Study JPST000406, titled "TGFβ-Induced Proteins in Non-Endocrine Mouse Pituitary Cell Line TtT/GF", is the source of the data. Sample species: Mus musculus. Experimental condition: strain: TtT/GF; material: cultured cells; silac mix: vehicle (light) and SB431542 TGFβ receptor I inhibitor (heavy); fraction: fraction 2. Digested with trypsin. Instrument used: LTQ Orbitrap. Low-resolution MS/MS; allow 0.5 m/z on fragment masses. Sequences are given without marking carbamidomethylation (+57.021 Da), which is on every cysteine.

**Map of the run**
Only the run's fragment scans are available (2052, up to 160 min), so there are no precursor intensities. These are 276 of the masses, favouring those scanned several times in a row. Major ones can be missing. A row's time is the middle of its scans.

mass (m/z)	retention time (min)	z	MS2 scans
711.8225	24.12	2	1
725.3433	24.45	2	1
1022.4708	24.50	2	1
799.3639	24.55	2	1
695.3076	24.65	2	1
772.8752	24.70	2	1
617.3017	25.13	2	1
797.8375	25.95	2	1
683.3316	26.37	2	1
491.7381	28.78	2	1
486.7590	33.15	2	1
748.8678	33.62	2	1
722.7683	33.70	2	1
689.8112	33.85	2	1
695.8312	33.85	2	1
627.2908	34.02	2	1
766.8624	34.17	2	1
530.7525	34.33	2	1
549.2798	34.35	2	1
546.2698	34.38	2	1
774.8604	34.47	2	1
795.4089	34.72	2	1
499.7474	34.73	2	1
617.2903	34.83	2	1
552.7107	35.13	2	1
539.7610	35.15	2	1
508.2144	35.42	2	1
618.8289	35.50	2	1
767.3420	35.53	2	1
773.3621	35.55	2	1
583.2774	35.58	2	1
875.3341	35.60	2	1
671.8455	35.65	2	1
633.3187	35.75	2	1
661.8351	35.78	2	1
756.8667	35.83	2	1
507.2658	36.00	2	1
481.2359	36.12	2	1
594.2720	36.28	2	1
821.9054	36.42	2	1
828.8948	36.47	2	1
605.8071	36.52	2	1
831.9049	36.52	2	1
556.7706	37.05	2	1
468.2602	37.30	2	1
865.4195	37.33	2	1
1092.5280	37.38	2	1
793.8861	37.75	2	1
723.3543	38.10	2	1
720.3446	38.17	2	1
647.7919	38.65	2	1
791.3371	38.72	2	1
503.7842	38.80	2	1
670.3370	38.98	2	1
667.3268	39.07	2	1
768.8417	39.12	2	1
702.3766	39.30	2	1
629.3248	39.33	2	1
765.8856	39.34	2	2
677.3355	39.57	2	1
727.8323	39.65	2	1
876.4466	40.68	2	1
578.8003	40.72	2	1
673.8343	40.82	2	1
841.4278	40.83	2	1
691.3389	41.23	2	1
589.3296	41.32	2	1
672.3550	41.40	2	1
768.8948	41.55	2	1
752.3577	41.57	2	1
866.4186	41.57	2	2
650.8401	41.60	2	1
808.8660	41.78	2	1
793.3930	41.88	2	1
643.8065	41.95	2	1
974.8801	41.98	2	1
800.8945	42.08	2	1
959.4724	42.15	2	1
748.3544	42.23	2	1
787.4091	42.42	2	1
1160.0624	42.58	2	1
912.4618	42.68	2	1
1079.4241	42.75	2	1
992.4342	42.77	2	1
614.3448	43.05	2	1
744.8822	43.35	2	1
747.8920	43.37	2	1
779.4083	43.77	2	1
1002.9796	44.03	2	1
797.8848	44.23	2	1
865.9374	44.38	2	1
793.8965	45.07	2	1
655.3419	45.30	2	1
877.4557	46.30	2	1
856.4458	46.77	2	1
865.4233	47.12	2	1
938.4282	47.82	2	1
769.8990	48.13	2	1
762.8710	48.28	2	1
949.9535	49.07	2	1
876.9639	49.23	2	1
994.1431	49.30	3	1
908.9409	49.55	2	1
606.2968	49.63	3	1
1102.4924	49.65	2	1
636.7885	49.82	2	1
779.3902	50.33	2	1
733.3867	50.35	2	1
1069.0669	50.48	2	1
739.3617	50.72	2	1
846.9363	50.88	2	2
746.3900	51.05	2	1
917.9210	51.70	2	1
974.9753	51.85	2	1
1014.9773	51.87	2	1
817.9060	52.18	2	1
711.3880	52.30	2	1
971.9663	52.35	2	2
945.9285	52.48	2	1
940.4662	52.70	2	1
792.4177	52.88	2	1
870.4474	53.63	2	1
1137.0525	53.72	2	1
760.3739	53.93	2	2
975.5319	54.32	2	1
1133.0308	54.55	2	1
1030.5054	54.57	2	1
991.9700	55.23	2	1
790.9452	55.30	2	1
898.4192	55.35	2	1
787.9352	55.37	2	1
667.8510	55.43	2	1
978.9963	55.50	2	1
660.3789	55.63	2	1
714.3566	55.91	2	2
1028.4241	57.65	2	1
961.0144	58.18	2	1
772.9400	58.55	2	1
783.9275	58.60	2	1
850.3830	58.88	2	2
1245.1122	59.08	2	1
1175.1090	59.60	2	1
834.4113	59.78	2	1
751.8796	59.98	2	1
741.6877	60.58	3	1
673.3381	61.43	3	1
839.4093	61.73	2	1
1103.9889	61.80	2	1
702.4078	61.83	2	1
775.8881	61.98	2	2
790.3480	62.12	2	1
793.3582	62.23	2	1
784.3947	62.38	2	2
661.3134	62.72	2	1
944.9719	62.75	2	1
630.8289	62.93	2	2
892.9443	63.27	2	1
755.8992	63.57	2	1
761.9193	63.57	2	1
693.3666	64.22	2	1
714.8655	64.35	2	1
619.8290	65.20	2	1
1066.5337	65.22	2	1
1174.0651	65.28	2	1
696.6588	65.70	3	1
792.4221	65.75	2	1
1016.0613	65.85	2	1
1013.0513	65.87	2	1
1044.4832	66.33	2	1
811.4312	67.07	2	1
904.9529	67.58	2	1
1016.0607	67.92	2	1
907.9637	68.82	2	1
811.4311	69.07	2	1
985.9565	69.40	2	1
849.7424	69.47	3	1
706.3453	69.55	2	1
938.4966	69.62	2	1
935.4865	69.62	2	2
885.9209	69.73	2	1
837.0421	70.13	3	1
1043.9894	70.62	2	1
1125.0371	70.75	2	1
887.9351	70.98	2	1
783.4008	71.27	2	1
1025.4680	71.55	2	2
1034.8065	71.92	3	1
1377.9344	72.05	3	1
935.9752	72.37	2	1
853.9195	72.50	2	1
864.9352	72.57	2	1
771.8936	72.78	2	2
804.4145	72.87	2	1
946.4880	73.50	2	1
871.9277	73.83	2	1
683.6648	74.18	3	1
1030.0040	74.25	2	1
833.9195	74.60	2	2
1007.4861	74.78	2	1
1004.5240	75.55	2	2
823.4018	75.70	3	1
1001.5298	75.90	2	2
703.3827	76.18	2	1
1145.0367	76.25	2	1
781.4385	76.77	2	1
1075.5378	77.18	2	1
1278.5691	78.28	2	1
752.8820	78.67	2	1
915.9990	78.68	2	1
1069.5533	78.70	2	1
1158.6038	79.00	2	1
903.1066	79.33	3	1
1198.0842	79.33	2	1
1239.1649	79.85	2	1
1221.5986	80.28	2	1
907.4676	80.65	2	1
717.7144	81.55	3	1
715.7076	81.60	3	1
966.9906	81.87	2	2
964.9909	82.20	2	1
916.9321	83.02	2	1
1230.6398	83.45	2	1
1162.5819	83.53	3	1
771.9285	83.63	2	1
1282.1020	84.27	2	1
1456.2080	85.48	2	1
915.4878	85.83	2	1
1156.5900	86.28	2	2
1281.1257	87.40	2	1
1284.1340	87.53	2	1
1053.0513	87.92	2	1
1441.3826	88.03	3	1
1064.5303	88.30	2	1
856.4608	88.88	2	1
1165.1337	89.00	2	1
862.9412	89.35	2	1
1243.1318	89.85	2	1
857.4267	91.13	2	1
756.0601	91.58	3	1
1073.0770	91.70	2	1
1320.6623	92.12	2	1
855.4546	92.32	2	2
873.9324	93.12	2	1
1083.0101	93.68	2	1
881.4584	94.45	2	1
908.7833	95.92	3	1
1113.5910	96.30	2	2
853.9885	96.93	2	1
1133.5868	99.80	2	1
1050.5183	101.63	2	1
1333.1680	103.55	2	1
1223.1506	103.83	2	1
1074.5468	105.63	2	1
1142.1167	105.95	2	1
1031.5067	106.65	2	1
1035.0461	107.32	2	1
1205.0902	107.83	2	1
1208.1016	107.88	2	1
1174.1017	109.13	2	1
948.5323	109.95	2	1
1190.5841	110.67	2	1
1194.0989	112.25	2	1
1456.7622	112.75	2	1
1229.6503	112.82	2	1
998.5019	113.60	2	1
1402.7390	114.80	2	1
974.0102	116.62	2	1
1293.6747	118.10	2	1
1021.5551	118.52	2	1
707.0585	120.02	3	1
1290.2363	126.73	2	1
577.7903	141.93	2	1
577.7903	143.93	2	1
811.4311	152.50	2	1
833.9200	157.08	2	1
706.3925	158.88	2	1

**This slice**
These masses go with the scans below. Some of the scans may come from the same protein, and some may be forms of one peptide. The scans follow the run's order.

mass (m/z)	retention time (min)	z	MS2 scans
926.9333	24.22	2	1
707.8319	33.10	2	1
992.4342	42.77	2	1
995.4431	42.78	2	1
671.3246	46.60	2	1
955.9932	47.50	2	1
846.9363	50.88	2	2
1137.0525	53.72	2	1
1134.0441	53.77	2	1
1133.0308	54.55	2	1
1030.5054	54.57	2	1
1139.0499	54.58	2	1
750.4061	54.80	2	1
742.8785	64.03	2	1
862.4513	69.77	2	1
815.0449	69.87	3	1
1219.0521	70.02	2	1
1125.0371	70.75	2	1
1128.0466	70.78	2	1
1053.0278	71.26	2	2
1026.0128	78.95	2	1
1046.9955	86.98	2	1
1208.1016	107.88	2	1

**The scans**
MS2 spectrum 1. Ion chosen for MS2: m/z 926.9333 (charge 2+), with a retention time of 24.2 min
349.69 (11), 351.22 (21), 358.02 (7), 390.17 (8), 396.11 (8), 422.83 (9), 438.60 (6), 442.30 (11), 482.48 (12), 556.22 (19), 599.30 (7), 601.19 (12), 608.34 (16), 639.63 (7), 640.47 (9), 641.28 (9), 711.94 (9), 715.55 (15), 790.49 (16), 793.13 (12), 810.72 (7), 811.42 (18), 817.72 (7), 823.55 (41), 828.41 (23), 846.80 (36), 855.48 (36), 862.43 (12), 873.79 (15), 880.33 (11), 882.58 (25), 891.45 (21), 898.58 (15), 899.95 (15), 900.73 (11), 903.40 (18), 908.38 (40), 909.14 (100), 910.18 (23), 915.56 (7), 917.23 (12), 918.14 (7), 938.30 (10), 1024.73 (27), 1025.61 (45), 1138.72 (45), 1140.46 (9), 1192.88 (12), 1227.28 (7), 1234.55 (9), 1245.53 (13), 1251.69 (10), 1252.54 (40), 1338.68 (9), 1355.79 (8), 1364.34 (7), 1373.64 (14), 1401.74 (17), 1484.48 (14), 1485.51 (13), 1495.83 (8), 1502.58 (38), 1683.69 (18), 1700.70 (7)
Fragment annotation:
351.22 → y_3
608.34 → y_5
823.55 → y_7
938.30 → y_8
1025.61 → y_9
1138.72 → y_10
1252.54 → y_11
1495.83 → y_13
891.45 → y_16^2+
358.02 → b_4
601.19 → b_6
715.55 → b_7
828.41 → b_8
915.56 → b_9
1245.53 → b_12
1373.64 → b_13
1502.58 → b_14
1700.70 → b_16
1234.55 → y_11-18
882.58 → y_16-18^2+
811.42 → b_8-17
1355.79 → b_13-18
1683.69 → b_16-17
Best hit: AAQSNENLSDSQQEPTK[Label:13C(6)]
ID confidence: 99%
Protein: YLP motif-containing protein 1 (Ylpm1, D3YWX2)

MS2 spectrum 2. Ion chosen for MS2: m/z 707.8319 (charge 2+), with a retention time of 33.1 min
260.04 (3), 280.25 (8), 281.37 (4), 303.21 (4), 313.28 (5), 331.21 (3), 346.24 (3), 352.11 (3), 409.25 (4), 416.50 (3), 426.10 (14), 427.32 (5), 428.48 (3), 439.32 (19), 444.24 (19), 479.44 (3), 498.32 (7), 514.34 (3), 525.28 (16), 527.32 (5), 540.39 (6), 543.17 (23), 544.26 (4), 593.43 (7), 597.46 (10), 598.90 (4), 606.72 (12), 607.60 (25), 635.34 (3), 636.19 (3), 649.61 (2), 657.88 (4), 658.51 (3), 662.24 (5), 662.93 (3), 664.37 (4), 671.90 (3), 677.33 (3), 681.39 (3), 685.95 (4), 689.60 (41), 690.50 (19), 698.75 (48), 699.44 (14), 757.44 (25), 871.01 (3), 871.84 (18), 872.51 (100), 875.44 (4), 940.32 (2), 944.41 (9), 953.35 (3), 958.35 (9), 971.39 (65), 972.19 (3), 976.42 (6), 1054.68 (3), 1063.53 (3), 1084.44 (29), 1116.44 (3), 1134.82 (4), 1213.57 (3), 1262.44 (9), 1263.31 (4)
Fragment annotation:
352.11 → y_3
439.32 → y_4
540.39 → y_5
597.46 → y_6
757.44 → y_7
872.51 → y_8
971.39 → y_9
1084.44 → y_10
606.72 → y_12^2+
664.37 → y_13^2+
260.04 → b_3
331.21 → b_4
444.24 → b_5
543.17 → b_6
658.51 → b_7
875.44 → b_9
976.42 → b_10
1063.53 → b_11
1262.44 → b_13
313.28 → b_4-18
426.10 → b_5-18
525.28 → b_6-18
958.35 → b_10-18
1116.44 → b_12-18
303.21 → a_4
698.75 → precursor-18^2+
544.26 → b_6 iso1
1263.31 → b_13 iso1
Best hit: SDGALVDCGTSAQK[Label:13C(6)]
ID confidence: 99%
Protein: Sepiapterin reductase (Spr, Q64105)

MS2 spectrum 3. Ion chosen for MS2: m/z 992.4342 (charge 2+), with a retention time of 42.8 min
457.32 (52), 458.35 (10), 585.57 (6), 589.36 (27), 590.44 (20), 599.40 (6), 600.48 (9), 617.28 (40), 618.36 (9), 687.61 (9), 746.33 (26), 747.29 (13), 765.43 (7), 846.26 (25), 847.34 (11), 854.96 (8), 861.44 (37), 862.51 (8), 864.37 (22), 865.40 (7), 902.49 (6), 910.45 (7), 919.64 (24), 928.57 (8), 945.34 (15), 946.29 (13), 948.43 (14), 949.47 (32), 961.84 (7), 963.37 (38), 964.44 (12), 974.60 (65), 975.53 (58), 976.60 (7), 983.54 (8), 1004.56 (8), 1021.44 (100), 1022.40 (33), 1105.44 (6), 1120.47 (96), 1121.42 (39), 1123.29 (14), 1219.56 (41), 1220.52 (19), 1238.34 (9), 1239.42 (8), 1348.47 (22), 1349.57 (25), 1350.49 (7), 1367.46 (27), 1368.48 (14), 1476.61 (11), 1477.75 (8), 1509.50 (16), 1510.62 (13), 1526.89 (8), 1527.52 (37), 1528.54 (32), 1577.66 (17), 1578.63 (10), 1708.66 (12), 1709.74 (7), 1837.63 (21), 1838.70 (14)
Fragment annotation:
457.32 → y_4
617.28 → y_5
746.33 → y_6
861.44 → y_7
1021.44 → y_8
1120.47 → y_9
1219.56 → y_10
1348.47 → y_11
1476.61 → y_12
1577.66 → y_13
1708.66 → y_14
854.96 → y_14^2+
765.43 → b_6
864.37 → b_7
963.37 → b_8
1123.29 → b_9
1238.34 → b_10
1367.46 → b_11
1527.52 → b_12
1837.63 → b_15
599.40 → y_5-18
846.26 → b_7-18
945.34 → b_8-18
1105.44 → b_9-18
1349.57 → b_11-18
1509.50 → b_12-18
983.54 → precursor-18^2+
458.35 → y_4 iso1
862.51 → y_7 iso1
865.40 → b_7 iso1
964.44 → b_8 iso1
1022.40 → y_8 iso1
1121.42 → y_9 iso1
1239.42 → b_10 iso1
1368.48 → b_11 iso1
1477.75 → y_12 iso1
1528.54 → b_12 iso1
1578.63 → y_13 iso1
1709.74 → y_14 iso1
1838.70 → b_15 iso1
Best hit: FQMTQEVVCDECPNVK
ID confidence: 99%
Protein: DnaJ homolog subfamily B member 11 (Dnajb11, Q99KV1)

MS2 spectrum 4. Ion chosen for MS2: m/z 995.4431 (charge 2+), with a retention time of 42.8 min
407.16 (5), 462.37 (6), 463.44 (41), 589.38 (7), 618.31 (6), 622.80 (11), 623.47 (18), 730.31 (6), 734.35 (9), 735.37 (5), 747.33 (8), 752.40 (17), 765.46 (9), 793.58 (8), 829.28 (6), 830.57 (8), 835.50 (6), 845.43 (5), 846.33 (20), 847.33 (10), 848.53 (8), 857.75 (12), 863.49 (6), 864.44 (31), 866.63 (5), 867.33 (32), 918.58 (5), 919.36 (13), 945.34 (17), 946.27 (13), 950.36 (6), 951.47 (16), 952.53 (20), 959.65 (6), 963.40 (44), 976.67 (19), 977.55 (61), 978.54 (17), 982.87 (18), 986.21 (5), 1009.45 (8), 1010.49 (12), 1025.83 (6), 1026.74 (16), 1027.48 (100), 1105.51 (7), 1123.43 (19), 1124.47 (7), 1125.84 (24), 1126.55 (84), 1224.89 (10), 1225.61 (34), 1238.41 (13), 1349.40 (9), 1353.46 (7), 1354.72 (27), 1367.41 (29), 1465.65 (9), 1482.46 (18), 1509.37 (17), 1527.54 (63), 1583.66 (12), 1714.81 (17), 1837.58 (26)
Relative to scan 3, the neutral mass is about 6.02 Da heavier. The peaks in common include scan 3's b_6, b_7, b_8, b_9, b_10, b_11, b_12 and b_15. Moved by the same mass: scan 3's y_4 to 463.44, y_5 to 623.47, y_6 to 752.40, y_7 to 867.33, y_8 to 1027.48.
Fragment annotation:
463.44 → y_4
623.47 → y_5
752.40 → y_6
867.33 → y_7
1027.48 → y_8
1126.55 → y_9
1225.61 → y_10
1354.72 → y_11
1482.46 → y_12
1583.66 → y_13
1714.81 → y_14
407.16 → b_3
765.46 → b_6
864.44 → b_7
963.40 → b_8
1123.43 → b_9
1238.41 → b_10
1367.41 → b_11
1527.54 → b_12
1837.58 → b_15
734.35 → y_6-18
1009.45 → y_8-18
1010.49 → y_8-17
1465.65 → y_12-17
618.31 → b_5-18
747.33 → b_6-18
846.33 → b_7-18
945.34 → b_8-18
1105.51 → b_9-18
1349.40 → b_11-18
946.27 → b_8-18 iso1
1124.47 → b_9 iso1
Best hit: FQMTQEVVCDECPNVK[Label:13C(6)]
ID confidence: 99%
Protein: DnaJ homolog subfamily B member 11 (Dnajb11, Q99KV1)

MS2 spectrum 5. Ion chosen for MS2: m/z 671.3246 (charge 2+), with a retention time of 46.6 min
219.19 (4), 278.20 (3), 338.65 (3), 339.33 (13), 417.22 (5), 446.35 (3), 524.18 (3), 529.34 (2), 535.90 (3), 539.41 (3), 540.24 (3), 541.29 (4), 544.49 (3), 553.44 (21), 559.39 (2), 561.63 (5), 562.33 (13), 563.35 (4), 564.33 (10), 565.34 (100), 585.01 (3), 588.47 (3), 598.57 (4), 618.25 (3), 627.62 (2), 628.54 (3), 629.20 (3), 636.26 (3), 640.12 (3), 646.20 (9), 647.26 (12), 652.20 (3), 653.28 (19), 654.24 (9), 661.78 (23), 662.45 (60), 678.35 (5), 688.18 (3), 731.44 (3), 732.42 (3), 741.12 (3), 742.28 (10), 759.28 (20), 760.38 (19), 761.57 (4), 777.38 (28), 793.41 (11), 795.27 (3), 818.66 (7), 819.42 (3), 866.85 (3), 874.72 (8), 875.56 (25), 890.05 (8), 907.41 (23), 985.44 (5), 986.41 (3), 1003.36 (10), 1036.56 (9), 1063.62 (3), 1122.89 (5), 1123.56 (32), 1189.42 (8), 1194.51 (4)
Fragment annotation:
339.33 → y_2
565.34 → y_4
678.35 → y_5
793.41 → y_6
907.41 → y_7
1036.56 → y_8
1123.56 → y_9
562.33 → y_9^2+
1194.51 → y_10
219.19 → b_2
777.38 → b_7
1003.36 → b_9
1189.42 → b_10
553.44 → y_9-18^2+
417.22 → b_4-18
646.20 → b_6-18
647.26 → b_6-17
759.28 → b_7-18
985.44 → b_9-18
278.20 → a_3
636.26 → a_6
662.45 → precursor-18^2+
Best hit: FASENDLPEWK[Label:13C(6)]
ID confidence: 99%
Protein: Ran-specific GTPase-activating protein (Ranbp1, P34022)

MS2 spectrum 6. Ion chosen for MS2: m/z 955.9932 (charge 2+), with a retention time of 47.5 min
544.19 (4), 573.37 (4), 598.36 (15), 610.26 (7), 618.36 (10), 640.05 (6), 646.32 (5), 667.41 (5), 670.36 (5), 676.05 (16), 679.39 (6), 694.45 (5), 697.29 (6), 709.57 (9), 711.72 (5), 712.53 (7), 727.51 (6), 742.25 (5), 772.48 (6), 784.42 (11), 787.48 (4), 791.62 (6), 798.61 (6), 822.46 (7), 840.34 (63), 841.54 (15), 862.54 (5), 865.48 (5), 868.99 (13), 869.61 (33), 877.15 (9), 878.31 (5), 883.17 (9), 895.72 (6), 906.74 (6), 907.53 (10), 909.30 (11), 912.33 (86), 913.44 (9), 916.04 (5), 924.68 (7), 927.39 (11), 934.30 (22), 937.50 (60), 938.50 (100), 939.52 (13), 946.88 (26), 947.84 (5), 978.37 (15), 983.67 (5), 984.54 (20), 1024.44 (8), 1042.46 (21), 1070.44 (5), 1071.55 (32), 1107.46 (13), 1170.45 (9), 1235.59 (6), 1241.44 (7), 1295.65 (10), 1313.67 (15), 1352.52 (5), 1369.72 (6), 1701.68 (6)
Fragment annotation:
598.36 → y_5
772.48 → y_7
869.61 → y_8
984.54 → y_9
1071.55 → y_10
1170.45 → y_11
1241.44 → y_12
1369.72 → y_13
791.62 → y_15^2+
670.36 → b_6
840.34 → b_8
927.39 → b_9
1042.46 → b_10
1313.67 → b_13
1701.68 → b_16
667.41 → y_6-18
1352.52 → y_13-17
822.46 → b_8-18
909.30 → b_9-18
1024.44 → b_10-18
1295.65 → b_13-18
946.88 → precursor-18^2+
841.54 → b_8 iso1
Best hit: LSELVQAVSDPSSPQYGK[Label:13C(6)]
ID confidence: 99%
Protein: Tripeptidyl-peptidase 1 (Tpp1, O89023)

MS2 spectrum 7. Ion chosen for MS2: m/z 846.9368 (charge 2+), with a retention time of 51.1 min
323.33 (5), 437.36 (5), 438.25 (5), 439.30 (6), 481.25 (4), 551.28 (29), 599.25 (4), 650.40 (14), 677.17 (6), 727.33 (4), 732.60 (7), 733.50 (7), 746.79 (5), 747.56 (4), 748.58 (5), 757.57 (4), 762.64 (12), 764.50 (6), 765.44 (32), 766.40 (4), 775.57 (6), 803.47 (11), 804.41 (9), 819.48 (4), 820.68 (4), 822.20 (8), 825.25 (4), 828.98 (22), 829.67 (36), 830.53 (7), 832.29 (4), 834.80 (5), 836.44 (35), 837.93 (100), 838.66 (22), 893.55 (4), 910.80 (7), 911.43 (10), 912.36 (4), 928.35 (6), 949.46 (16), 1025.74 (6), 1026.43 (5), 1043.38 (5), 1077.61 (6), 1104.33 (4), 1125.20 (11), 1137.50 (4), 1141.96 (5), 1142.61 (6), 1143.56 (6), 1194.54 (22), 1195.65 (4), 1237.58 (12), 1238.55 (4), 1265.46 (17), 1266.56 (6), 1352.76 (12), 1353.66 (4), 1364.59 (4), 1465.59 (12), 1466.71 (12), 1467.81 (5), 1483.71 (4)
Fragment annotation:
437.36 → y_4
551.28 → y_5
650.40 → y_6
765.44 → y_7
836.44 → y_8
949.46 → y_9
1077.61 → y_10
1237.58 → y_11
1352.76 → y_12
733.50 → y_13^2+
928.35 → b_8
1043.38 → b_9
1142.61 → b_10
1483.71 → b_13
819.48 → y_8-17
438.25 → b_4-18
439.30 → b_4-17
599.25 → b_5-17
727.33 → b_6-17
911.43 → b_8-17
1026.43 → b_9-17
1465.59 → y_13 or b_13-18
837.93 → precursor-18^2+
838.66 → precursor-17^2+
766.40 → y_7 iso1
912.36 → b_8-17 iso1
1143.56 → b_10 iso1
Best hit: QVIDCQLADVNNLGK[Label:13C(6)]
ID confidence: 99%
Protein: Cytosol aminopeptidase (Lap3, Q9CPY7)

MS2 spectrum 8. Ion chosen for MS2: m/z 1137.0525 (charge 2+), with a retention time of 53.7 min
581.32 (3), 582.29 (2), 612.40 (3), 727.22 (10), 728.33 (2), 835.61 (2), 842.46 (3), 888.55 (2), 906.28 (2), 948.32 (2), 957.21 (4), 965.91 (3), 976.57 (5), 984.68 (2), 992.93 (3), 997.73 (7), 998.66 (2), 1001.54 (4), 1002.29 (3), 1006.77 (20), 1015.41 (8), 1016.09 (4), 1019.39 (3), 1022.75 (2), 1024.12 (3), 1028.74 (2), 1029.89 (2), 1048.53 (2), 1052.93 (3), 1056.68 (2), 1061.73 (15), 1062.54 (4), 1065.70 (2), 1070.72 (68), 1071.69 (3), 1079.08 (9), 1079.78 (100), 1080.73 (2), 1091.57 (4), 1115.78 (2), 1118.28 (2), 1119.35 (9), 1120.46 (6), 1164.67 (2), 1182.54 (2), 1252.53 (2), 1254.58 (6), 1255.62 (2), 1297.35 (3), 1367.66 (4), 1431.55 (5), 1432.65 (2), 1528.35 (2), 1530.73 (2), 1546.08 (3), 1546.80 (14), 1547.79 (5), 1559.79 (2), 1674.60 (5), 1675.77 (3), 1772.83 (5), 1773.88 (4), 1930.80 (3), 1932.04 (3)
Fragment annotation:
727.22 → y_7
842.46 → y_8
976.57 → y_9
1091.57 → y_10
1254.58 → y_11
1367.66 → y_12
1530.73 → y_13
906.28 → b_10
1019.39 → b_11
1182.54 → b_12
1431.55 → b_14
1546.80 → b_15
1772.83 → b_17
1930.80 → b_19
1079.78 → b_21^2+
612.40 → y_6-18
581.32 → b_7-18
1001.54 → b_11-18
1006.77 → b_20-18^2+
1070.72 → b_21-18^2+
728.33 → y_7 iso1
1255.62 → y_11 iso1
1432.65 → b_14 iso1
1547.79 → b_15 iso1
Best hit: GVNTGAVGSYIYDK[Label:13C(6)]DPEGTVQP
ID confidence: 99%
Protein: Cysteine-rich protein 2 (Crip2, Q9DCT8)

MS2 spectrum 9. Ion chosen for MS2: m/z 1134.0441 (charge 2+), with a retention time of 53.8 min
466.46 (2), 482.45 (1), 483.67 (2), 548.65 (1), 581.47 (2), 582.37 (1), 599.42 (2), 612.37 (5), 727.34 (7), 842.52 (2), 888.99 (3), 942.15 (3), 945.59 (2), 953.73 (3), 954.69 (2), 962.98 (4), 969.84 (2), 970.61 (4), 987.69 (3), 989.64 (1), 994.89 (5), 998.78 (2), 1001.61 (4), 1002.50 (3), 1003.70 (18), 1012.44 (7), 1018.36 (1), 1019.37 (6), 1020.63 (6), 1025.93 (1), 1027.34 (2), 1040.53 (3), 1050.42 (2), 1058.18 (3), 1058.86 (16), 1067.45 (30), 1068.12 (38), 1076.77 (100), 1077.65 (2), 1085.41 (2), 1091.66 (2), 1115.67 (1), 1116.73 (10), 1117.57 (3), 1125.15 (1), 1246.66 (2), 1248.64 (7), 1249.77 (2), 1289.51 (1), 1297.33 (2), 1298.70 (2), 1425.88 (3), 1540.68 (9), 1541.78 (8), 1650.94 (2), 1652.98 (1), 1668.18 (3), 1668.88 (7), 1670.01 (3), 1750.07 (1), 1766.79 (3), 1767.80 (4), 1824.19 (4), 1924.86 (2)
Against scan 8, the neutral mass is about 6.02 Da lighter. Shared peaks include that scan's y_7 and y_8. Moved by the same mass, divided by the ion's charge: scan 8's b_14 to 1425.88, b_15 to 1540.68, b_17 to 1766.79, b_21^2+ to 1076.77, y_9 to 970.61.
Fragment annotation:
727.34 → y_7
842.52 → y_8
970.61 → y_9
1248.64 → y_11
1668.88 → y_15
1767.80 → y_16
1425.88 → b_14
1540.68 → b_15
1766.79 → b_17
1076.77 → b_21^2+
612.37 → y_6-18
581.47 → b_7-18
1001.61 → b_11-18
1003.70 → b_20-18^2+
1067.45 → y_10-18 or b_21-18^2+
1249.77 → y_11 iso1
1541.78 → b_15 iso1
1670.01 → y_15 iso1
Best hit: GVNTGAVGSYIYDKDPEGTVQP
ID confidence: 99%
Protein: Cysteine-rich protein 2 (Crip2, Q9DCT8)

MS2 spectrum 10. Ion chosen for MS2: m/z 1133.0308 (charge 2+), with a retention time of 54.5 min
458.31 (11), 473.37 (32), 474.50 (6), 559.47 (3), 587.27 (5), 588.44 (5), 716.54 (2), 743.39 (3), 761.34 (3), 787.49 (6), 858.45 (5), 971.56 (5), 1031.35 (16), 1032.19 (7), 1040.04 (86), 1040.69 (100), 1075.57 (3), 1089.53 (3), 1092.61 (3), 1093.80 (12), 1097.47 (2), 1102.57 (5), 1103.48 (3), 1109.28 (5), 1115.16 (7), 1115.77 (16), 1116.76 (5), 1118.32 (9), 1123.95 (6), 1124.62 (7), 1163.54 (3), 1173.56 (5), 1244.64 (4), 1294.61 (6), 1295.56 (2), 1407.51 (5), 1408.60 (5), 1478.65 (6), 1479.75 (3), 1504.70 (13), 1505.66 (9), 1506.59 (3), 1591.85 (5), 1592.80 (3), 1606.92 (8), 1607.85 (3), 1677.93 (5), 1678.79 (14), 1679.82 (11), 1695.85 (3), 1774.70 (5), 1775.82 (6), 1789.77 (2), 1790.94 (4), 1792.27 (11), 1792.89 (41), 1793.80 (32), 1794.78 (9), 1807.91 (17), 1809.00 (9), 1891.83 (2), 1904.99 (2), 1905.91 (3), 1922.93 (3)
Fragment annotation:
473.37 → y_4
716.54 → y_6
787.49 → y_7
971.56 → y_9
1102.57 → y_10
1173.56 → y_11
1244.64 → y_12
1504.70 → y_14
1591.85 → y_15
1678.79 → y_16
1807.91 → y_17
1922.93 → y_18
1040.04 → y_19^2+
458.31 → b_4
587.27 → b_5
761.34 → b_7
1092.61 → b_10
1163.54 → b_11
1294.61 → b_12
1478.65 → b_14
1677.93 → b_16
1792.89 → b_17
1891.83 → b_18
1790.94 → y_17-17
1904.99 → y_18-18
1031.35 → y_19-18^2+
743.39 → b_7-18
1075.57 → b_10-17
559.47 → a_5
474.50 → y_4 iso1
1103.48 → y_10 iso1
1295.56 → b_12 iso1
1479.75 → b_14 iso1
1505.66 → y_14 iso1
1592.80 → y_15 iso1
1679.82 → y_16 iso1
1793.80 → b_17 iso1
1809.00 → y_17 iso1
Best hit: ADRDESSPYAAMLAAQDVAQR
ID confidence: 99%
Protein: Small ribosomal subunit protein uS11 (Rps14, P62264)

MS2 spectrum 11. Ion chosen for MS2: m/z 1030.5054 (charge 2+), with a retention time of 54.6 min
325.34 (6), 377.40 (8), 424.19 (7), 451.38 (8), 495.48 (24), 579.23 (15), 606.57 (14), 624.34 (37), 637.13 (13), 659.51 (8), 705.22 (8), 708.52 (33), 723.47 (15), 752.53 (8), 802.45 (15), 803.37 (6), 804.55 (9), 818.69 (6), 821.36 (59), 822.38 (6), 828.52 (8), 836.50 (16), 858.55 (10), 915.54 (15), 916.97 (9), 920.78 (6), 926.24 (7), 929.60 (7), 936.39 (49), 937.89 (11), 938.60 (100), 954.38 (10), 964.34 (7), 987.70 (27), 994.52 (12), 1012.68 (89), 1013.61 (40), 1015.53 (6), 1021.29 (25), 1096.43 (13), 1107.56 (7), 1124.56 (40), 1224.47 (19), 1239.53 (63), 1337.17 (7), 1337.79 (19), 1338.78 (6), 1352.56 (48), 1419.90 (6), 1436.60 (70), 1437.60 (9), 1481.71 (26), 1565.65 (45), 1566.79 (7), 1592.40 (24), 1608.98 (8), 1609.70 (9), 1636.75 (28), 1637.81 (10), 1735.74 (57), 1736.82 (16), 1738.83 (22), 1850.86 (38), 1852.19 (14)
Fragment annotation:
325.34 → y_3
424.19 → y_4
624.34 → y_6
723.47 → y_7
836.50 → y_8
1124.56 → y_10
1239.53 → y_11
1352.56 → y_12
1481.71 → y_13
1609.70 → y_14
1738.83 → y_15
938.60 → y_16^2+
451.38 → b_4
579.23 → b_5
821.36 → b_7
936.39 → b_8
1096.43 → b_9
1224.47 → b_10
1436.60 → b_12
1565.65 → b_13
1636.75 → b_14
1735.74 → b_15
1850.86 → b_16
954.38 → b_17^2+
1107.56 → y_10-17
929.60 → y_16-18^2+
1021.29 → precursor-18^2+
822.38 → b_7 iso1
1437.60 → b_12 iso1
1566.79 → b_13 iso1
1637.81 → b_14 iso1
1736.82 → b_15 iso1
Best hit: ALHEQEIDCQLVEAVDGK[Label:13C(6)]
ID confidence: 99%
Protein: Procollagen galactosyltransferase 1 (Colgalt1, Q8K297)

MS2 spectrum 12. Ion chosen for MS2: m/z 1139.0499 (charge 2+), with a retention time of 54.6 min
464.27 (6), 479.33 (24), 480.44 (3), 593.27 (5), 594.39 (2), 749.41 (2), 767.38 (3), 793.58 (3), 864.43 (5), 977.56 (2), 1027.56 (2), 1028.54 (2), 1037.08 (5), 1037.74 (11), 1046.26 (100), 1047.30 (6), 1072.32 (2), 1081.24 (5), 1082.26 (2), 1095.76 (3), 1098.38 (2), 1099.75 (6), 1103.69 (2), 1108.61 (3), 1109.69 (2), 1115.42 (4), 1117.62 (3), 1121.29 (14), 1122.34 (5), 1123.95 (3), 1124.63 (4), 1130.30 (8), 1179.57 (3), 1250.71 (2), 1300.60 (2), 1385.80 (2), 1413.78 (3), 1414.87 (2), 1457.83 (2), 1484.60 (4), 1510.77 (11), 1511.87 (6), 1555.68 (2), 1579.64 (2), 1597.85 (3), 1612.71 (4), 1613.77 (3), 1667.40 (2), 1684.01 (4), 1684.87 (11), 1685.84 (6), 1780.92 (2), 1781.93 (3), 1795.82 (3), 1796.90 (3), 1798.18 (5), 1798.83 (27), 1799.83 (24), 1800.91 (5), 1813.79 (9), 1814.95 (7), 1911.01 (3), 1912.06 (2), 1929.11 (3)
Fragment annotation:
479.33 → y_4
594.39 → y_5
793.58 → y_7
977.56 → y_9
1108.61 → y_10
1179.57 → y_11
1250.71 → y_12
1510.77 → y_14
1597.85 → y_15
1684.87 → y_16
1813.79 → y_17
1046.26 → y_19^2+
1103.69 → y_20^2+
464.27 → b_4
593.27 → b_5
767.38 → b_7
1027.56 → b_9
1098.38 → b_10
1300.60 → b_12
1484.60 → b_14
1555.68 → b_15
1798.83 → b_17
1795.82 → y_17-18
1911.01 → y_18-18
1037.08 → y_19-18^2+
749.41 → b_7-18
1781.93 → b_17-17
1130.30 → precursor-18^2+
480.44 → y_4 iso1
1109.69 → y_10 iso1
1511.87 → y_14 iso1
1685.84 → y_16 iso1
1799.83 → b_17 iso1
1814.95 → y_17 iso1
Best hit: ADR[Label:13C(6)]DESSPYAAMLAAQDVAQR[Label:13C(6)]
ID confidence: 99%
Protein: Small ribosomal subunit protein uS11 (Rps14, P62264)

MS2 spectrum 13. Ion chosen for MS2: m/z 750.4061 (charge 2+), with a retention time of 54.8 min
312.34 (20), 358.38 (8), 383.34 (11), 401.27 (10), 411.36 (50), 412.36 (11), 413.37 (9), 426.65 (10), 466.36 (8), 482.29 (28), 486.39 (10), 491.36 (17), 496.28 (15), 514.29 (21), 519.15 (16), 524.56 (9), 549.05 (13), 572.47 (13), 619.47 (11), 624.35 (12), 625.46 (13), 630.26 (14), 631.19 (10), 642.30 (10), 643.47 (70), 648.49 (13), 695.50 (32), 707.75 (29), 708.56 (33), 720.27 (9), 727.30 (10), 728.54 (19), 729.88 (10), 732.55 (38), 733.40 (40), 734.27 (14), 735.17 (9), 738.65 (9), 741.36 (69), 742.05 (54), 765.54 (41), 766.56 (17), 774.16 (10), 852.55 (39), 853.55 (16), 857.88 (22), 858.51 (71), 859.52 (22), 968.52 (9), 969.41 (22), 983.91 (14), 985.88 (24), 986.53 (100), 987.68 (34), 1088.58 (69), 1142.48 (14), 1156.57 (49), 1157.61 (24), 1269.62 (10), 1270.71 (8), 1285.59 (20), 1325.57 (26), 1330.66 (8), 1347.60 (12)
Fragment annotation:
466.36 → y_4
695.50 → y_6
858.51 → y_7
986.53 → y_8
1156.57 → y_10
1285.59 → y_11
643.47 → y_11^2+
401.27 → b_4
514.29 → b_5
642.30 → b_6
1347.60 → b_12
968.52 → y_8-18
496.28 → b_5-18
624.35 → b_6-18
1330.66 → b_12-17
486.39 → a_5
741.36 → precursor-18^2+
859.52 → y_7 iso1
987.68 → y_8 iso1
1157.61 → y_10 iso1
Best hit: TLEGIQYDNSLLK[Label:13C(6)]
ID confidence: 99%
Protein: Inhibitor of nuclear factor kappa-B kinase-interacting protein (Ikbip, Q9DBZ1)

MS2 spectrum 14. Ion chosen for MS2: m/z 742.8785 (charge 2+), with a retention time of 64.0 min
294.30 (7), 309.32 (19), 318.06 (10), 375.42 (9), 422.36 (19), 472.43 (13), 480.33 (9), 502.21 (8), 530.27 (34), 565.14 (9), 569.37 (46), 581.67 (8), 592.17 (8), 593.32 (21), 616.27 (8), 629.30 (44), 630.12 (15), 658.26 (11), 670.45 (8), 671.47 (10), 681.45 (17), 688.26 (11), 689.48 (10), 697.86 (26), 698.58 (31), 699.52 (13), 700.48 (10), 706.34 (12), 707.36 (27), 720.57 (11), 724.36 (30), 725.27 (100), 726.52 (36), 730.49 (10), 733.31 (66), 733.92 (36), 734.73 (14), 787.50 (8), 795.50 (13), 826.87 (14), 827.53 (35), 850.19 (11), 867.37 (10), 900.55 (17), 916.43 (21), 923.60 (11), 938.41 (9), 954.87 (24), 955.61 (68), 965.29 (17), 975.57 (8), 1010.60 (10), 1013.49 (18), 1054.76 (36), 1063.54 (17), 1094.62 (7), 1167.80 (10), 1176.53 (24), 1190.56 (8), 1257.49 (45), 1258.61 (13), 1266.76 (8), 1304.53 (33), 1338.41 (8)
Fragment annotation:
309.32 → y_2
422.36 → y_3
569.37 → y_4
698.58 → y_5
827.53 → y_6
955.61 → y_7
1054.76 → y_8
1167.80 → y_9
707.36 → y_11^2+
318.06 → b_3
530.27 → b_5
658.26 → b_6
787.50 → b_7
916.43 → b_8
1063.54 → b_9
1176.53 → b_10
1304.53 → b_11
681.45 → y_5-17
502.21 → a_5
733.92 → precursor-18^2+
699.52 → y_5 iso1
Best hit: AMDLVQEEFLQR[Label:13C(6)]
ID confidence: 99%
Protein: MYG1 exonuclease (Myg1, Q9JK81)

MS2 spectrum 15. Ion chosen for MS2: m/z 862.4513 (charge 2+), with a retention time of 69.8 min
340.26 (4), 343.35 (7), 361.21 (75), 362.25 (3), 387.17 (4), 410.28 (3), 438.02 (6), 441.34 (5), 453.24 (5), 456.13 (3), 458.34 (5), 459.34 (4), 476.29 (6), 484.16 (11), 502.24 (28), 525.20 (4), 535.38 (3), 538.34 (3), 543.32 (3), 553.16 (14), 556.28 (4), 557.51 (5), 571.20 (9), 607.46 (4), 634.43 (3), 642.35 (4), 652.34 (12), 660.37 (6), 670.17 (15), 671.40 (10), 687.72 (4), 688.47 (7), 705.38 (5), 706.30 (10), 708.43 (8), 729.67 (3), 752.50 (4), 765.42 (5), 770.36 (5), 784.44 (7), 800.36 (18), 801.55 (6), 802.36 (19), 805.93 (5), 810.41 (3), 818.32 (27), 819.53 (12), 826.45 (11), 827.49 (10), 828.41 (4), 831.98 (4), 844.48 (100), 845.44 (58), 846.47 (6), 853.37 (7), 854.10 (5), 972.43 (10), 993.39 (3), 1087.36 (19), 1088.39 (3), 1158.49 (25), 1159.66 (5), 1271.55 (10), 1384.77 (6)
Fragment annotation:
410.28 → y_3
770.36 → y_6
972.43 → y_8
1087.36 → y_9
1158.49 → y_10
1271.55 → y_11
1384.77 → y_12
805.93 → y_14^2+
340.26 → b_3
453.24 → b_4
538.34 → a_5
853.37 → precursor-18^2+
1088.39 → y_9 iso1
1159.66 → y_10 iso1
Best hit: IPELLADDSVNFQTR[Label:13C(6)]
ID confidence: 90%
Protein: R86 (Serpinb9b, Q9DAV6)

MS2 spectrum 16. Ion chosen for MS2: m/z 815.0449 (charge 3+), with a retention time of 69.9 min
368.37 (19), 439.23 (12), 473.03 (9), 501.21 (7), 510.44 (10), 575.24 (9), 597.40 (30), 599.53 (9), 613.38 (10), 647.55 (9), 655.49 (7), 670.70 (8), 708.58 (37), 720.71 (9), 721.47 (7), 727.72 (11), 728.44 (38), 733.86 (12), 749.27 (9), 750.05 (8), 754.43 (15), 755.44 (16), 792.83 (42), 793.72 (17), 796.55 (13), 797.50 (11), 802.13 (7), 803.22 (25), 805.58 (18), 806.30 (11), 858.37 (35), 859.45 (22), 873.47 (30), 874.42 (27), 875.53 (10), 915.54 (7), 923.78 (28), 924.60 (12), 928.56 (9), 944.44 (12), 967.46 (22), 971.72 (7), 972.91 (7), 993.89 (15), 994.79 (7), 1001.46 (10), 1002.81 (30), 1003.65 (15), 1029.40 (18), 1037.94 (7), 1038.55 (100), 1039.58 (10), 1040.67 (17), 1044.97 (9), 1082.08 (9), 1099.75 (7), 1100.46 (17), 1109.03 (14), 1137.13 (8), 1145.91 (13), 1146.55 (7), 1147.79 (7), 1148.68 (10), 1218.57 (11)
Fragment annotation:
368.37 → y_3
439.23 → y_4
510.44 → y_5
597.40 → y_6
728.44 → y_7
1218.57 → y_11
1044.97 → y_18^2+
1109.03 → y_19^2+
613.38 → b_10^2+
792.83 → b_13^2+
858.37 → b_14^2+
967.46 → b_16^2+
1002.81 → b_17^2+
1038.55 → b_18^2+
1082.08 → b_19^2+
1145.91 → b_20^2+
1137.13 → b_20-18^2+
Best hit: ILQDYVEHQVDDEMMSAASQK[Label:13C(6)]
ID confidence: 99%
Protein: Asparagine synthetase [glutamine-hydrolyzing] (Asns, Q61024)

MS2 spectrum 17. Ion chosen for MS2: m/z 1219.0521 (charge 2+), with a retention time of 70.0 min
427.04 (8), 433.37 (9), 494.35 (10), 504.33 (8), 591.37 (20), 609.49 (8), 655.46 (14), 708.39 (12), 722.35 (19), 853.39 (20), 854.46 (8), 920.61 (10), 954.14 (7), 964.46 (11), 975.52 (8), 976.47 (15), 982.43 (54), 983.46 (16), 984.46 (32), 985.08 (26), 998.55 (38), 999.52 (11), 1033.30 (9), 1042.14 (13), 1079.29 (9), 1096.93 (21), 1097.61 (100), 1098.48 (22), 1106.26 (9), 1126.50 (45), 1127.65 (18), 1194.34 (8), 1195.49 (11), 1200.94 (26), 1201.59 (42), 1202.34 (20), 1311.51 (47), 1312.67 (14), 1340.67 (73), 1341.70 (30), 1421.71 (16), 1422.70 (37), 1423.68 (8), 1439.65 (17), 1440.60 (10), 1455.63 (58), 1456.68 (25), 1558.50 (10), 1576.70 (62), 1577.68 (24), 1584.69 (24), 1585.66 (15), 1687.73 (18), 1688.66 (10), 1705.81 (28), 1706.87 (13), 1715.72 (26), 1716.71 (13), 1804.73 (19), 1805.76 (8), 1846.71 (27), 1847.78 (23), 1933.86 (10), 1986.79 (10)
Compared with scan 16, this peptide measures about 6.02 Da lighter. Moved by the same mass, divided by the ion's charge: scan 16's y_4 to 433.37, y_5 to 504.33, y_6 to 591.37, y_7 to 722.35, y_18^2+ to 1042.14.
Fragment annotation:
433.37 → y_4
504.33 → y_5
591.37 → y_6
722.35 → y_7
853.39 → y_8
982.43 → y_9
1097.61 → y_10
1311.51 → y_12
1439.65 → y_13
1576.70 → y_14
1705.81 → y_15
1804.73 → y_16
984.46 → y_17^2+
1042.14 → y_18^2+
1106.26 → y_19^2+
998.55 → b_8
1126.50 → b_9
1340.67 → b_11
1455.63 → b_12
1584.69 → b_13
1715.72 → b_14
1846.71 → b_15
1933.86 → b_16
964.46 → y_9-18
1194.34 → y_11-18
1195.49 → y_11-17
975.52 → y_17-18^2+
1096.93 → y_19-18^2+
1986.79 → b_17-18
1687.73 → y_15-18 or a_14
854.46 → y_8 iso1
983.46 → y_9 iso1
999.52 → b_8 iso1
1098.48 → y_10 iso1
1127.65 → b_9 iso1
1312.67 → y_12 iso1
1341.70 → b_11 iso1
1440.60 → y_13 iso1
1456.68 → b_12 iso1
1577.68 → y_14 iso1
1585.66 → b_13 iso1
1706.87 → y_15 iso1
1716.71 → b_14 iso1
1805.76 → y_16 iso1
1847.78 → b_15 iso1
Best hit: ILQDYVEHQVDDEMMSAASQK
ID confidence: 99%
Protein: Asparagine synthetase [glutamine-hydrolyzing] (Asns, Q61024)

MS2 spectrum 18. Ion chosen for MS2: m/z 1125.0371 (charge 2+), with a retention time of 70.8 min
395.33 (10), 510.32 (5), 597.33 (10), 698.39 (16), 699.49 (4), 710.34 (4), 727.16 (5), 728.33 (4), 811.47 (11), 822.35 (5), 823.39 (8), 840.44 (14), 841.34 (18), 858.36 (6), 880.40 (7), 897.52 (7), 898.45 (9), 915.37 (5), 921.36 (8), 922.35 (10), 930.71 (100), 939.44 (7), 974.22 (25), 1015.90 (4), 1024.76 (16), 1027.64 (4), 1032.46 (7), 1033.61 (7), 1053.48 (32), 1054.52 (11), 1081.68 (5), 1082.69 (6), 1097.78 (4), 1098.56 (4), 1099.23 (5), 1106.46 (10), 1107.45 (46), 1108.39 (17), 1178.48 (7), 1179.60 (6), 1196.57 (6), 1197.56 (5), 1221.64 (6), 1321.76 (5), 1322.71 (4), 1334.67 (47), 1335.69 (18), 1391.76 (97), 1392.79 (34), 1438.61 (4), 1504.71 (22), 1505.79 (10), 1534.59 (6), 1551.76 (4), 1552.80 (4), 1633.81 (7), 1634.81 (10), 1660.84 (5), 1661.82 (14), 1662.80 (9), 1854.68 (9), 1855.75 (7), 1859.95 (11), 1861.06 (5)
Fragment annotation:
395.33 → y_3
510.32 → y_4
597.33 → y_5
698.39 → y_6
811.47 → y_7
939.44 → y_8
1053.48 → y_9
1334.67 → y_12
1391.76 → y_13
1504.71 → y_14
1633.81 → y_15
1859.95 → y_17
930.71 → y_17^2+
974.22 → y_18^2+
1024.76 → y_19^2+
1081.68 → y_20^2+
858.36 → b_8
915.37 → b_9
1196.57 → b_12
1438.61 → b_14
1551.76 → b_15
840.44 → b_8-18
841.34 → b_8-17
897.52 → b_9-18
898.45 → b_9-17
1178.48 → b_12-18
1634.81 → b_16-18
699.49 → y_6 iso1
1054.52 → y_9 iso1
1197.56 → b_12 iso1
1335.69 → y_12 iso1
1392.79 → y_13 iso1
1505.79 → y_14 iso1
1552.80 → b_15 iso1
1861.06 → y_17 iso1
Best hit: SNTSPEELGPLANQLTSDYGR
ID confidence: 99%
Protein: Talin-1 (Tln1, P26039)

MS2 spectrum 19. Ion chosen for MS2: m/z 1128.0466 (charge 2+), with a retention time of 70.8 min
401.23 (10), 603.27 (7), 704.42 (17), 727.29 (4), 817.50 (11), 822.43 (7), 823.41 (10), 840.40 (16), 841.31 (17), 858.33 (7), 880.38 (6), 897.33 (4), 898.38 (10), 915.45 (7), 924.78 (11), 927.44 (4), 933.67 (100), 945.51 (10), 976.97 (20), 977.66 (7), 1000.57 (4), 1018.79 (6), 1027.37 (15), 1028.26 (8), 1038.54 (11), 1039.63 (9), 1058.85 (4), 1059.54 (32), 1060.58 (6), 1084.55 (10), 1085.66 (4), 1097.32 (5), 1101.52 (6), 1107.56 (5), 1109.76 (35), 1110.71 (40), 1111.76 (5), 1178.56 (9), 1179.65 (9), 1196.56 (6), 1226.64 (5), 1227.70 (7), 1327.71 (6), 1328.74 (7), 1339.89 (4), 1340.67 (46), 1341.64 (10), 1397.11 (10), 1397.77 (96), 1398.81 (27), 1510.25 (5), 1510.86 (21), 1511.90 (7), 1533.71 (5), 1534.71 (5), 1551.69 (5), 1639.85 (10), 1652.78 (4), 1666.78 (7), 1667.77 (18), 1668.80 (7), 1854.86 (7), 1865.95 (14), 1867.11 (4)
Against scan 18, the neutral mass is about 6.02 Da heavier. Shared peaks include scan 18's b_8, b_9, b_12 and b_15. Shifted by that mass: that scan's y_3 to 401.23, y_5 to 603.27, y_6 to 704.42, y_7 to 817.50, y_8 to 945.51.
Fragment annotation:
401.23 → y_3
603.27 → y_5
704.42 → y_6
817.50 → y_7
945.51 → y_8
1059.54 → y_9
1340.67 → y_12
1397.77 → y_13
1510.86 → y_14
1639.85 → y_15
1865.95 → y_17
933.67 → y_17^2+
976.97 → y_18^2+
1027.37 → y_19^2+
1084.55 → y_20^2+
858.33 → b_8
915.45 → b_9
1196.56 → b_12
1551.69 → b_15
1652.78 → b_16
1854.86 → b_18
927.44 → y_8-18
1226.64 → y_11-17
924.78 → y_17-18^2+
727.29 → b_7-18
840.40 → b_8-18
841.31 → b_8-17
897.33 → b_9-18
898.38 → b_9-17
1107.56 → b_11-18
1178.56 → b_12-18
1179.65 → b_12-17
1533.71 → b_15-18
1534.71 → b_15-17
1060.58 → y_9 iso1
1341.64 → y_12 iso1
1398.81 → y_13 iso1
1511.90 → y_14 iso1
1867.11 → y_17 iso1
Best hit: SNTSPEELGPLANQLTSDYGR[Label:13C(6)]
ID confidence: 99%
Protein: Talin-1 (Tln1, P26039)

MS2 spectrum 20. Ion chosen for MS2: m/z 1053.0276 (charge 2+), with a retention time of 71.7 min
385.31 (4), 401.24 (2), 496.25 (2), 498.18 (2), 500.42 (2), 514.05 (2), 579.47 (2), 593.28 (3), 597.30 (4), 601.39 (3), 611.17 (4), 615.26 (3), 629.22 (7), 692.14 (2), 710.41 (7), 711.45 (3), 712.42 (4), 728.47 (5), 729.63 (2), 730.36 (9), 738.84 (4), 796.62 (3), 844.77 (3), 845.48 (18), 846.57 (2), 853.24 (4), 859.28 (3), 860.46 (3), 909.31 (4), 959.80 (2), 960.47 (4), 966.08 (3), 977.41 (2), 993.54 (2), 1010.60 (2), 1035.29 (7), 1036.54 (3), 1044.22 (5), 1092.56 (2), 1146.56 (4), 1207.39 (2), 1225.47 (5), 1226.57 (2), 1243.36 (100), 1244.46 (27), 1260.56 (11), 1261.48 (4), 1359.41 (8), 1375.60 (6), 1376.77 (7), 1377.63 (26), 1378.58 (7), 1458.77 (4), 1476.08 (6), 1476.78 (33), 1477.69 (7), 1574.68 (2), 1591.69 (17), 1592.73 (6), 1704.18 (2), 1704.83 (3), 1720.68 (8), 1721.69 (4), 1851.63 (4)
Fragment annotation:
385.31 → y_3
730.36 → y_6
960.47 → y_8
1146.56 → y_9
1243.36 → y_10
1377.63 → y_11
1476.78 → y_12
738.84 → y_12^2+
1591.69 → y_13
796.62 → y_13^2+
1704.83 → y_14
966.08 → y_16^2+
401.24 → b_4
629.22 → b_6
728.47 → b_7
1260.56 → b_11
1375.60 → b_12
1720.68 → b_15
712.42 → y_6-18
1225.47 → y_10-18
1458.77 → y_12-18
1574.68 → y_13-17
496.25 → b_5-18
611.17 → b_6-18
710.41 → b_7-18
845.48 → b_8-17 or y_7
1044.22 → precursor-18^2+
711.45 → b_7-18 iso1
729.63 → b_7 iso1
1244.46 → y_10 iso1
1261.48 → b_11 iso1
1378.58 → y_11 iso1
1477.69 → y_12 iso1
1592.73 → y_13 iso1
1721.69 → b_15 iso1
Best hit: SSILLDVK[Label:13C(6)]PWDDETDMTK[Label:13C(6)]
ID confidence: 99%
Protein: Elongation factor 1-beta (Eef1b, O70251)

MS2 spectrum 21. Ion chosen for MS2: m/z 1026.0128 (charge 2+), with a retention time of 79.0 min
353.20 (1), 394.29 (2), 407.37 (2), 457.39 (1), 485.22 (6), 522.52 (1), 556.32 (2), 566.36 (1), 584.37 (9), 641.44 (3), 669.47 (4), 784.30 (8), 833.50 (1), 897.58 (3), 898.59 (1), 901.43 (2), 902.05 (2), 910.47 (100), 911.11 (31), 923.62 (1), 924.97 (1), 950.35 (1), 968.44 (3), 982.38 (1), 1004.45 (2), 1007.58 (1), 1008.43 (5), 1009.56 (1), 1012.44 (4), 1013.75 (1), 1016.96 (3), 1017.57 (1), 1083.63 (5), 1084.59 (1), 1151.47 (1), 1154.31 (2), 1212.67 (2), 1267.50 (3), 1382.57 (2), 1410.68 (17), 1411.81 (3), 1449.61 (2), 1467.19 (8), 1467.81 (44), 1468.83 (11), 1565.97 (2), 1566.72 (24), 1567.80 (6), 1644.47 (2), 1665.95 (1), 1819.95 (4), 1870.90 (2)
Fragment annotation:
669.47 → y_5
784.30 → y_6
897.58 → y_7
1012.44 → y_8
1083.63 → y_9
1410.68 → y_12
1467.81 → y_13
1566.72 → y_14
1819.95 → y_17
910.47 → y_17^2+
485.22 → b_5
584.37 → b_6
641.44 → b_7
968.44 → b_10
1267.50 → b_13
1382.57 → b_14
1870.90 → b_18
1016.96 → precursor-18^2+
898.59 → y_7 iso1
1084.59 → y_9 iso1
1411.81 → y_12 iso1
1468.83 → y_13 iso1
1567.80 → y_14 iso1
Best hit: CAPGVVGPTEADIDFDIIR[Label:13C(6)]
ID confidence: 99%
Protein: Filamin-A (Flna, Q8BTM8)

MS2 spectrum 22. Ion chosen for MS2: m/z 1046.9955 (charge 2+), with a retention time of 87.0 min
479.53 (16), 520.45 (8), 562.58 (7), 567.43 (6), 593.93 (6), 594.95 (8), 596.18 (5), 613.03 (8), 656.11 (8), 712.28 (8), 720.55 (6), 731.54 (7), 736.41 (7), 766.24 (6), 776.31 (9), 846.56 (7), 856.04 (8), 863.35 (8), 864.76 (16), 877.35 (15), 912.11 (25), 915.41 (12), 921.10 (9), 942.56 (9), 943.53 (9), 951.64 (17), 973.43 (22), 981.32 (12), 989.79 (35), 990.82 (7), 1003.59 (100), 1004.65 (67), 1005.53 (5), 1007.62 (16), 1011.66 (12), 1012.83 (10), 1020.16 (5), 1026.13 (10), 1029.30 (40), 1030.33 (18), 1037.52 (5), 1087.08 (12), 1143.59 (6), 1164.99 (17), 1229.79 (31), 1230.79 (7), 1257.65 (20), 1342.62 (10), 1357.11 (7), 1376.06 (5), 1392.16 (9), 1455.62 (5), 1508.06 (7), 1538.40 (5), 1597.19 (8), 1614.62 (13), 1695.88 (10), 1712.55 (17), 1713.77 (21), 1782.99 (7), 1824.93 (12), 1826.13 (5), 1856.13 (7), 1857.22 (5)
Fragment annotation:
479.53 → y_5
951.64 → y_9
1229.79 → y_11
1342.62 → y_12
921.10 → y_16^2+
989.79 → y_17^2+
864.76 → b_7
1011.66 → b_8
1257.65 → b_10
1614.62 → b_13
1856.13 → b_16
1695.88 → y_15-17
912.11 → y_16-18^2+
846.56 → b_7-18
1230.79 → y_11 iso1
1857.22 → b_16 iso1
Best hit: DHQPCIIFMDEIDAIGGR[Label:13C(6)]
ID confidence: 99%
Protein: 26S proteasome regulatory subunit 10B (Psmc6, P62334)

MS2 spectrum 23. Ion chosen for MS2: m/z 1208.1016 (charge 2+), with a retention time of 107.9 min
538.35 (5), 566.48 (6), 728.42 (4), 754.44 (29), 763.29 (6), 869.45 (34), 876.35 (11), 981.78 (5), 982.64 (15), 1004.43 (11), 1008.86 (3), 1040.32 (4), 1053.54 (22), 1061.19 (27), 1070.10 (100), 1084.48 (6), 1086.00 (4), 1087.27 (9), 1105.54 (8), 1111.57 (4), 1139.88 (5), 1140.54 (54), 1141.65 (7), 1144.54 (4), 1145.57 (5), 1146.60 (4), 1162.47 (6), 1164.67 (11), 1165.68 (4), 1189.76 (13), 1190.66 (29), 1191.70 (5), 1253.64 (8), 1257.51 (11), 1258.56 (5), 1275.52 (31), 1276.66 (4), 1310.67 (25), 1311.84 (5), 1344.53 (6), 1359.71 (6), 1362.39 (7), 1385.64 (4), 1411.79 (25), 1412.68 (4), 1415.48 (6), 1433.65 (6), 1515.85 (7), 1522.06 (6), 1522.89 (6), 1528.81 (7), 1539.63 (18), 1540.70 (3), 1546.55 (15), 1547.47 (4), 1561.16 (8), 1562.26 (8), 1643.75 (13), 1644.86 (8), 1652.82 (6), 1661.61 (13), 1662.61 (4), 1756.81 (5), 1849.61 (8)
Fragment annotation:
566.48 → y_5
754.44 → y_7
869.45 → y_8
982.64 → y_9
1053.54 → y_10
1140.54 → y_11
1253.64 → y_12
1310.67 → y_13
1411.79 → y_14
1539.63 → y_15
1652.82 → y_16
1070.10 → y_20^2+
763.29 → b_6
876.35 → b_7
1004.43 → b_8
1105.54 → b_9
1162.47 → b_10
1275.52 → b_11
1433.65 → b_13
1546.55 → b_14
1661.61 → b_15
1061.19 → y_20-18^2+
1087.27 → b_9-18
1144.54 → b_10-18
1145.57 → b_10-17
1257.51 → b_11-18
1344.53 → b_12-18
1528.81 → b_14-18
1643.75 → b_15-18
1141.65 → y_11 iso1
1146.60 → b_10-17 iso1
1276.66 → b_11 iso1
1311.84 → y_13 iso1
1412.68 → y_14 iso1
1540.70 → y_15 iso1
1547.47 → b_14 iso1
1662.61 → b_15 iso1
Best hit: IYPEEMIQTGISAIDGMNSIAR[Label:13C(6)]
ID confidence: 99%
Protein: V-type proton ATPase subunit B, brain isoform (Atp6v1b2, P62814)

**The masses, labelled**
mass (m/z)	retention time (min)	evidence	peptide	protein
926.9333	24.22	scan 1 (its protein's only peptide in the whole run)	AAQSNENLSDSQQEPTK[Label:13C(6)]	Ylpm1 (rests on one peptide)
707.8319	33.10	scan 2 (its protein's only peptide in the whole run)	SDGALVDCGTSAQK[Label:13C(6)]	Spr (rests on one peptide)
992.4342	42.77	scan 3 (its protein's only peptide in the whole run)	FQMTQEVVCDECPNVK	Dnajb11 (rests on one peptide)
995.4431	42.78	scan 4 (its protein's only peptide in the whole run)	FQMTQEVVCDECPNVK[Label:13C(6)]	Dnajb11 (rests on one peptide)
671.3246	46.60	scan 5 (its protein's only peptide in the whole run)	FASENDLPEWK[Label:13C(6)]	Ranbp1 (rests on one peptide)
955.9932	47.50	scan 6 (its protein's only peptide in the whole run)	LSELVQAVSDPSSPQYGK[Label:13C(6)]	Tpp1 (rests on one peptide)
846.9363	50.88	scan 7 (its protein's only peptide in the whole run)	QVIDCQLADVNNLGK[Label:13C(6)]	Lap3 (rests on one peptide)
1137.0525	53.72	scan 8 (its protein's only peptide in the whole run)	GVNTGAVGSYIYDK[Label:13C(6)]DPEGTVQP	Crip2 (rests on one peptide)
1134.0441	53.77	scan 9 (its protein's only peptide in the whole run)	GVNTGAVGSYIYDKDPEGTVQP	Crip2 (rests on one peptide)
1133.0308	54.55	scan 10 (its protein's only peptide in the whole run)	ADRDESSPYAAMLAAQDVAQR	Rps14 (rests on one peptide)
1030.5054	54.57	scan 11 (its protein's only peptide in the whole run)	ALHEQEIDCQLVEAVDGK[Label:13C(6)]	Colgalt1 (rests on one peptide)
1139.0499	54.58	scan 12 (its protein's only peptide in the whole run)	ADR[Label:13C(6)]DESSPYAAMLAAQDVAQR[Label:13C(6)]	Rps14 (rests on one peptide)
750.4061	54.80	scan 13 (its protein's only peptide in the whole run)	TLEGIQYDNSLLK[Label:13C(6)]	Ikbip (rests on one peptide)
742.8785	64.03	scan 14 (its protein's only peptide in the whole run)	AMDLVQEEFLQR[Label:13C(6)]	Myg1 (rests on one peptide)
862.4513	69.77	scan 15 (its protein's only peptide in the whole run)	IPELLADDSVNFQTR[Label:13C(6)]	Serpinb9b (rests on one peptide)
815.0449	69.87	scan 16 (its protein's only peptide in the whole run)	ILQDYVEHQVDDEMMSAASQK[Label:13C(6)]	Asns (rests on one peptide)
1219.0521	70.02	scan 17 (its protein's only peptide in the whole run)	ILQDYVEHQVDDEMMSAASQK	Asns (rests on one peptide)
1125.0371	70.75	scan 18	SNTSPEELGPLANQLTSDYGR	Tln1
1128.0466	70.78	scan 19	SNTSPEELGPLANQLTSDYGR[Label:13C(6)]	Tln1
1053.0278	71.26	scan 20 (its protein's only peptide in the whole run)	SSILLDVK[Label:13C(6)]PWDDETDMTK[Label:13C(6)]	Eef1b (rests on one peptide)
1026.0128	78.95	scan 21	CAPGVVGPTEADIDFDIIR[Label:13C(6)]	Flna
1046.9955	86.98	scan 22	DHQPCIIFMDEIDAIGGR[Label:13C(6)]	Psmc6
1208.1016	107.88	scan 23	IYPEEMIQTGISAIDGMNSIAR[Label:13C(6)]	Atp6v1b2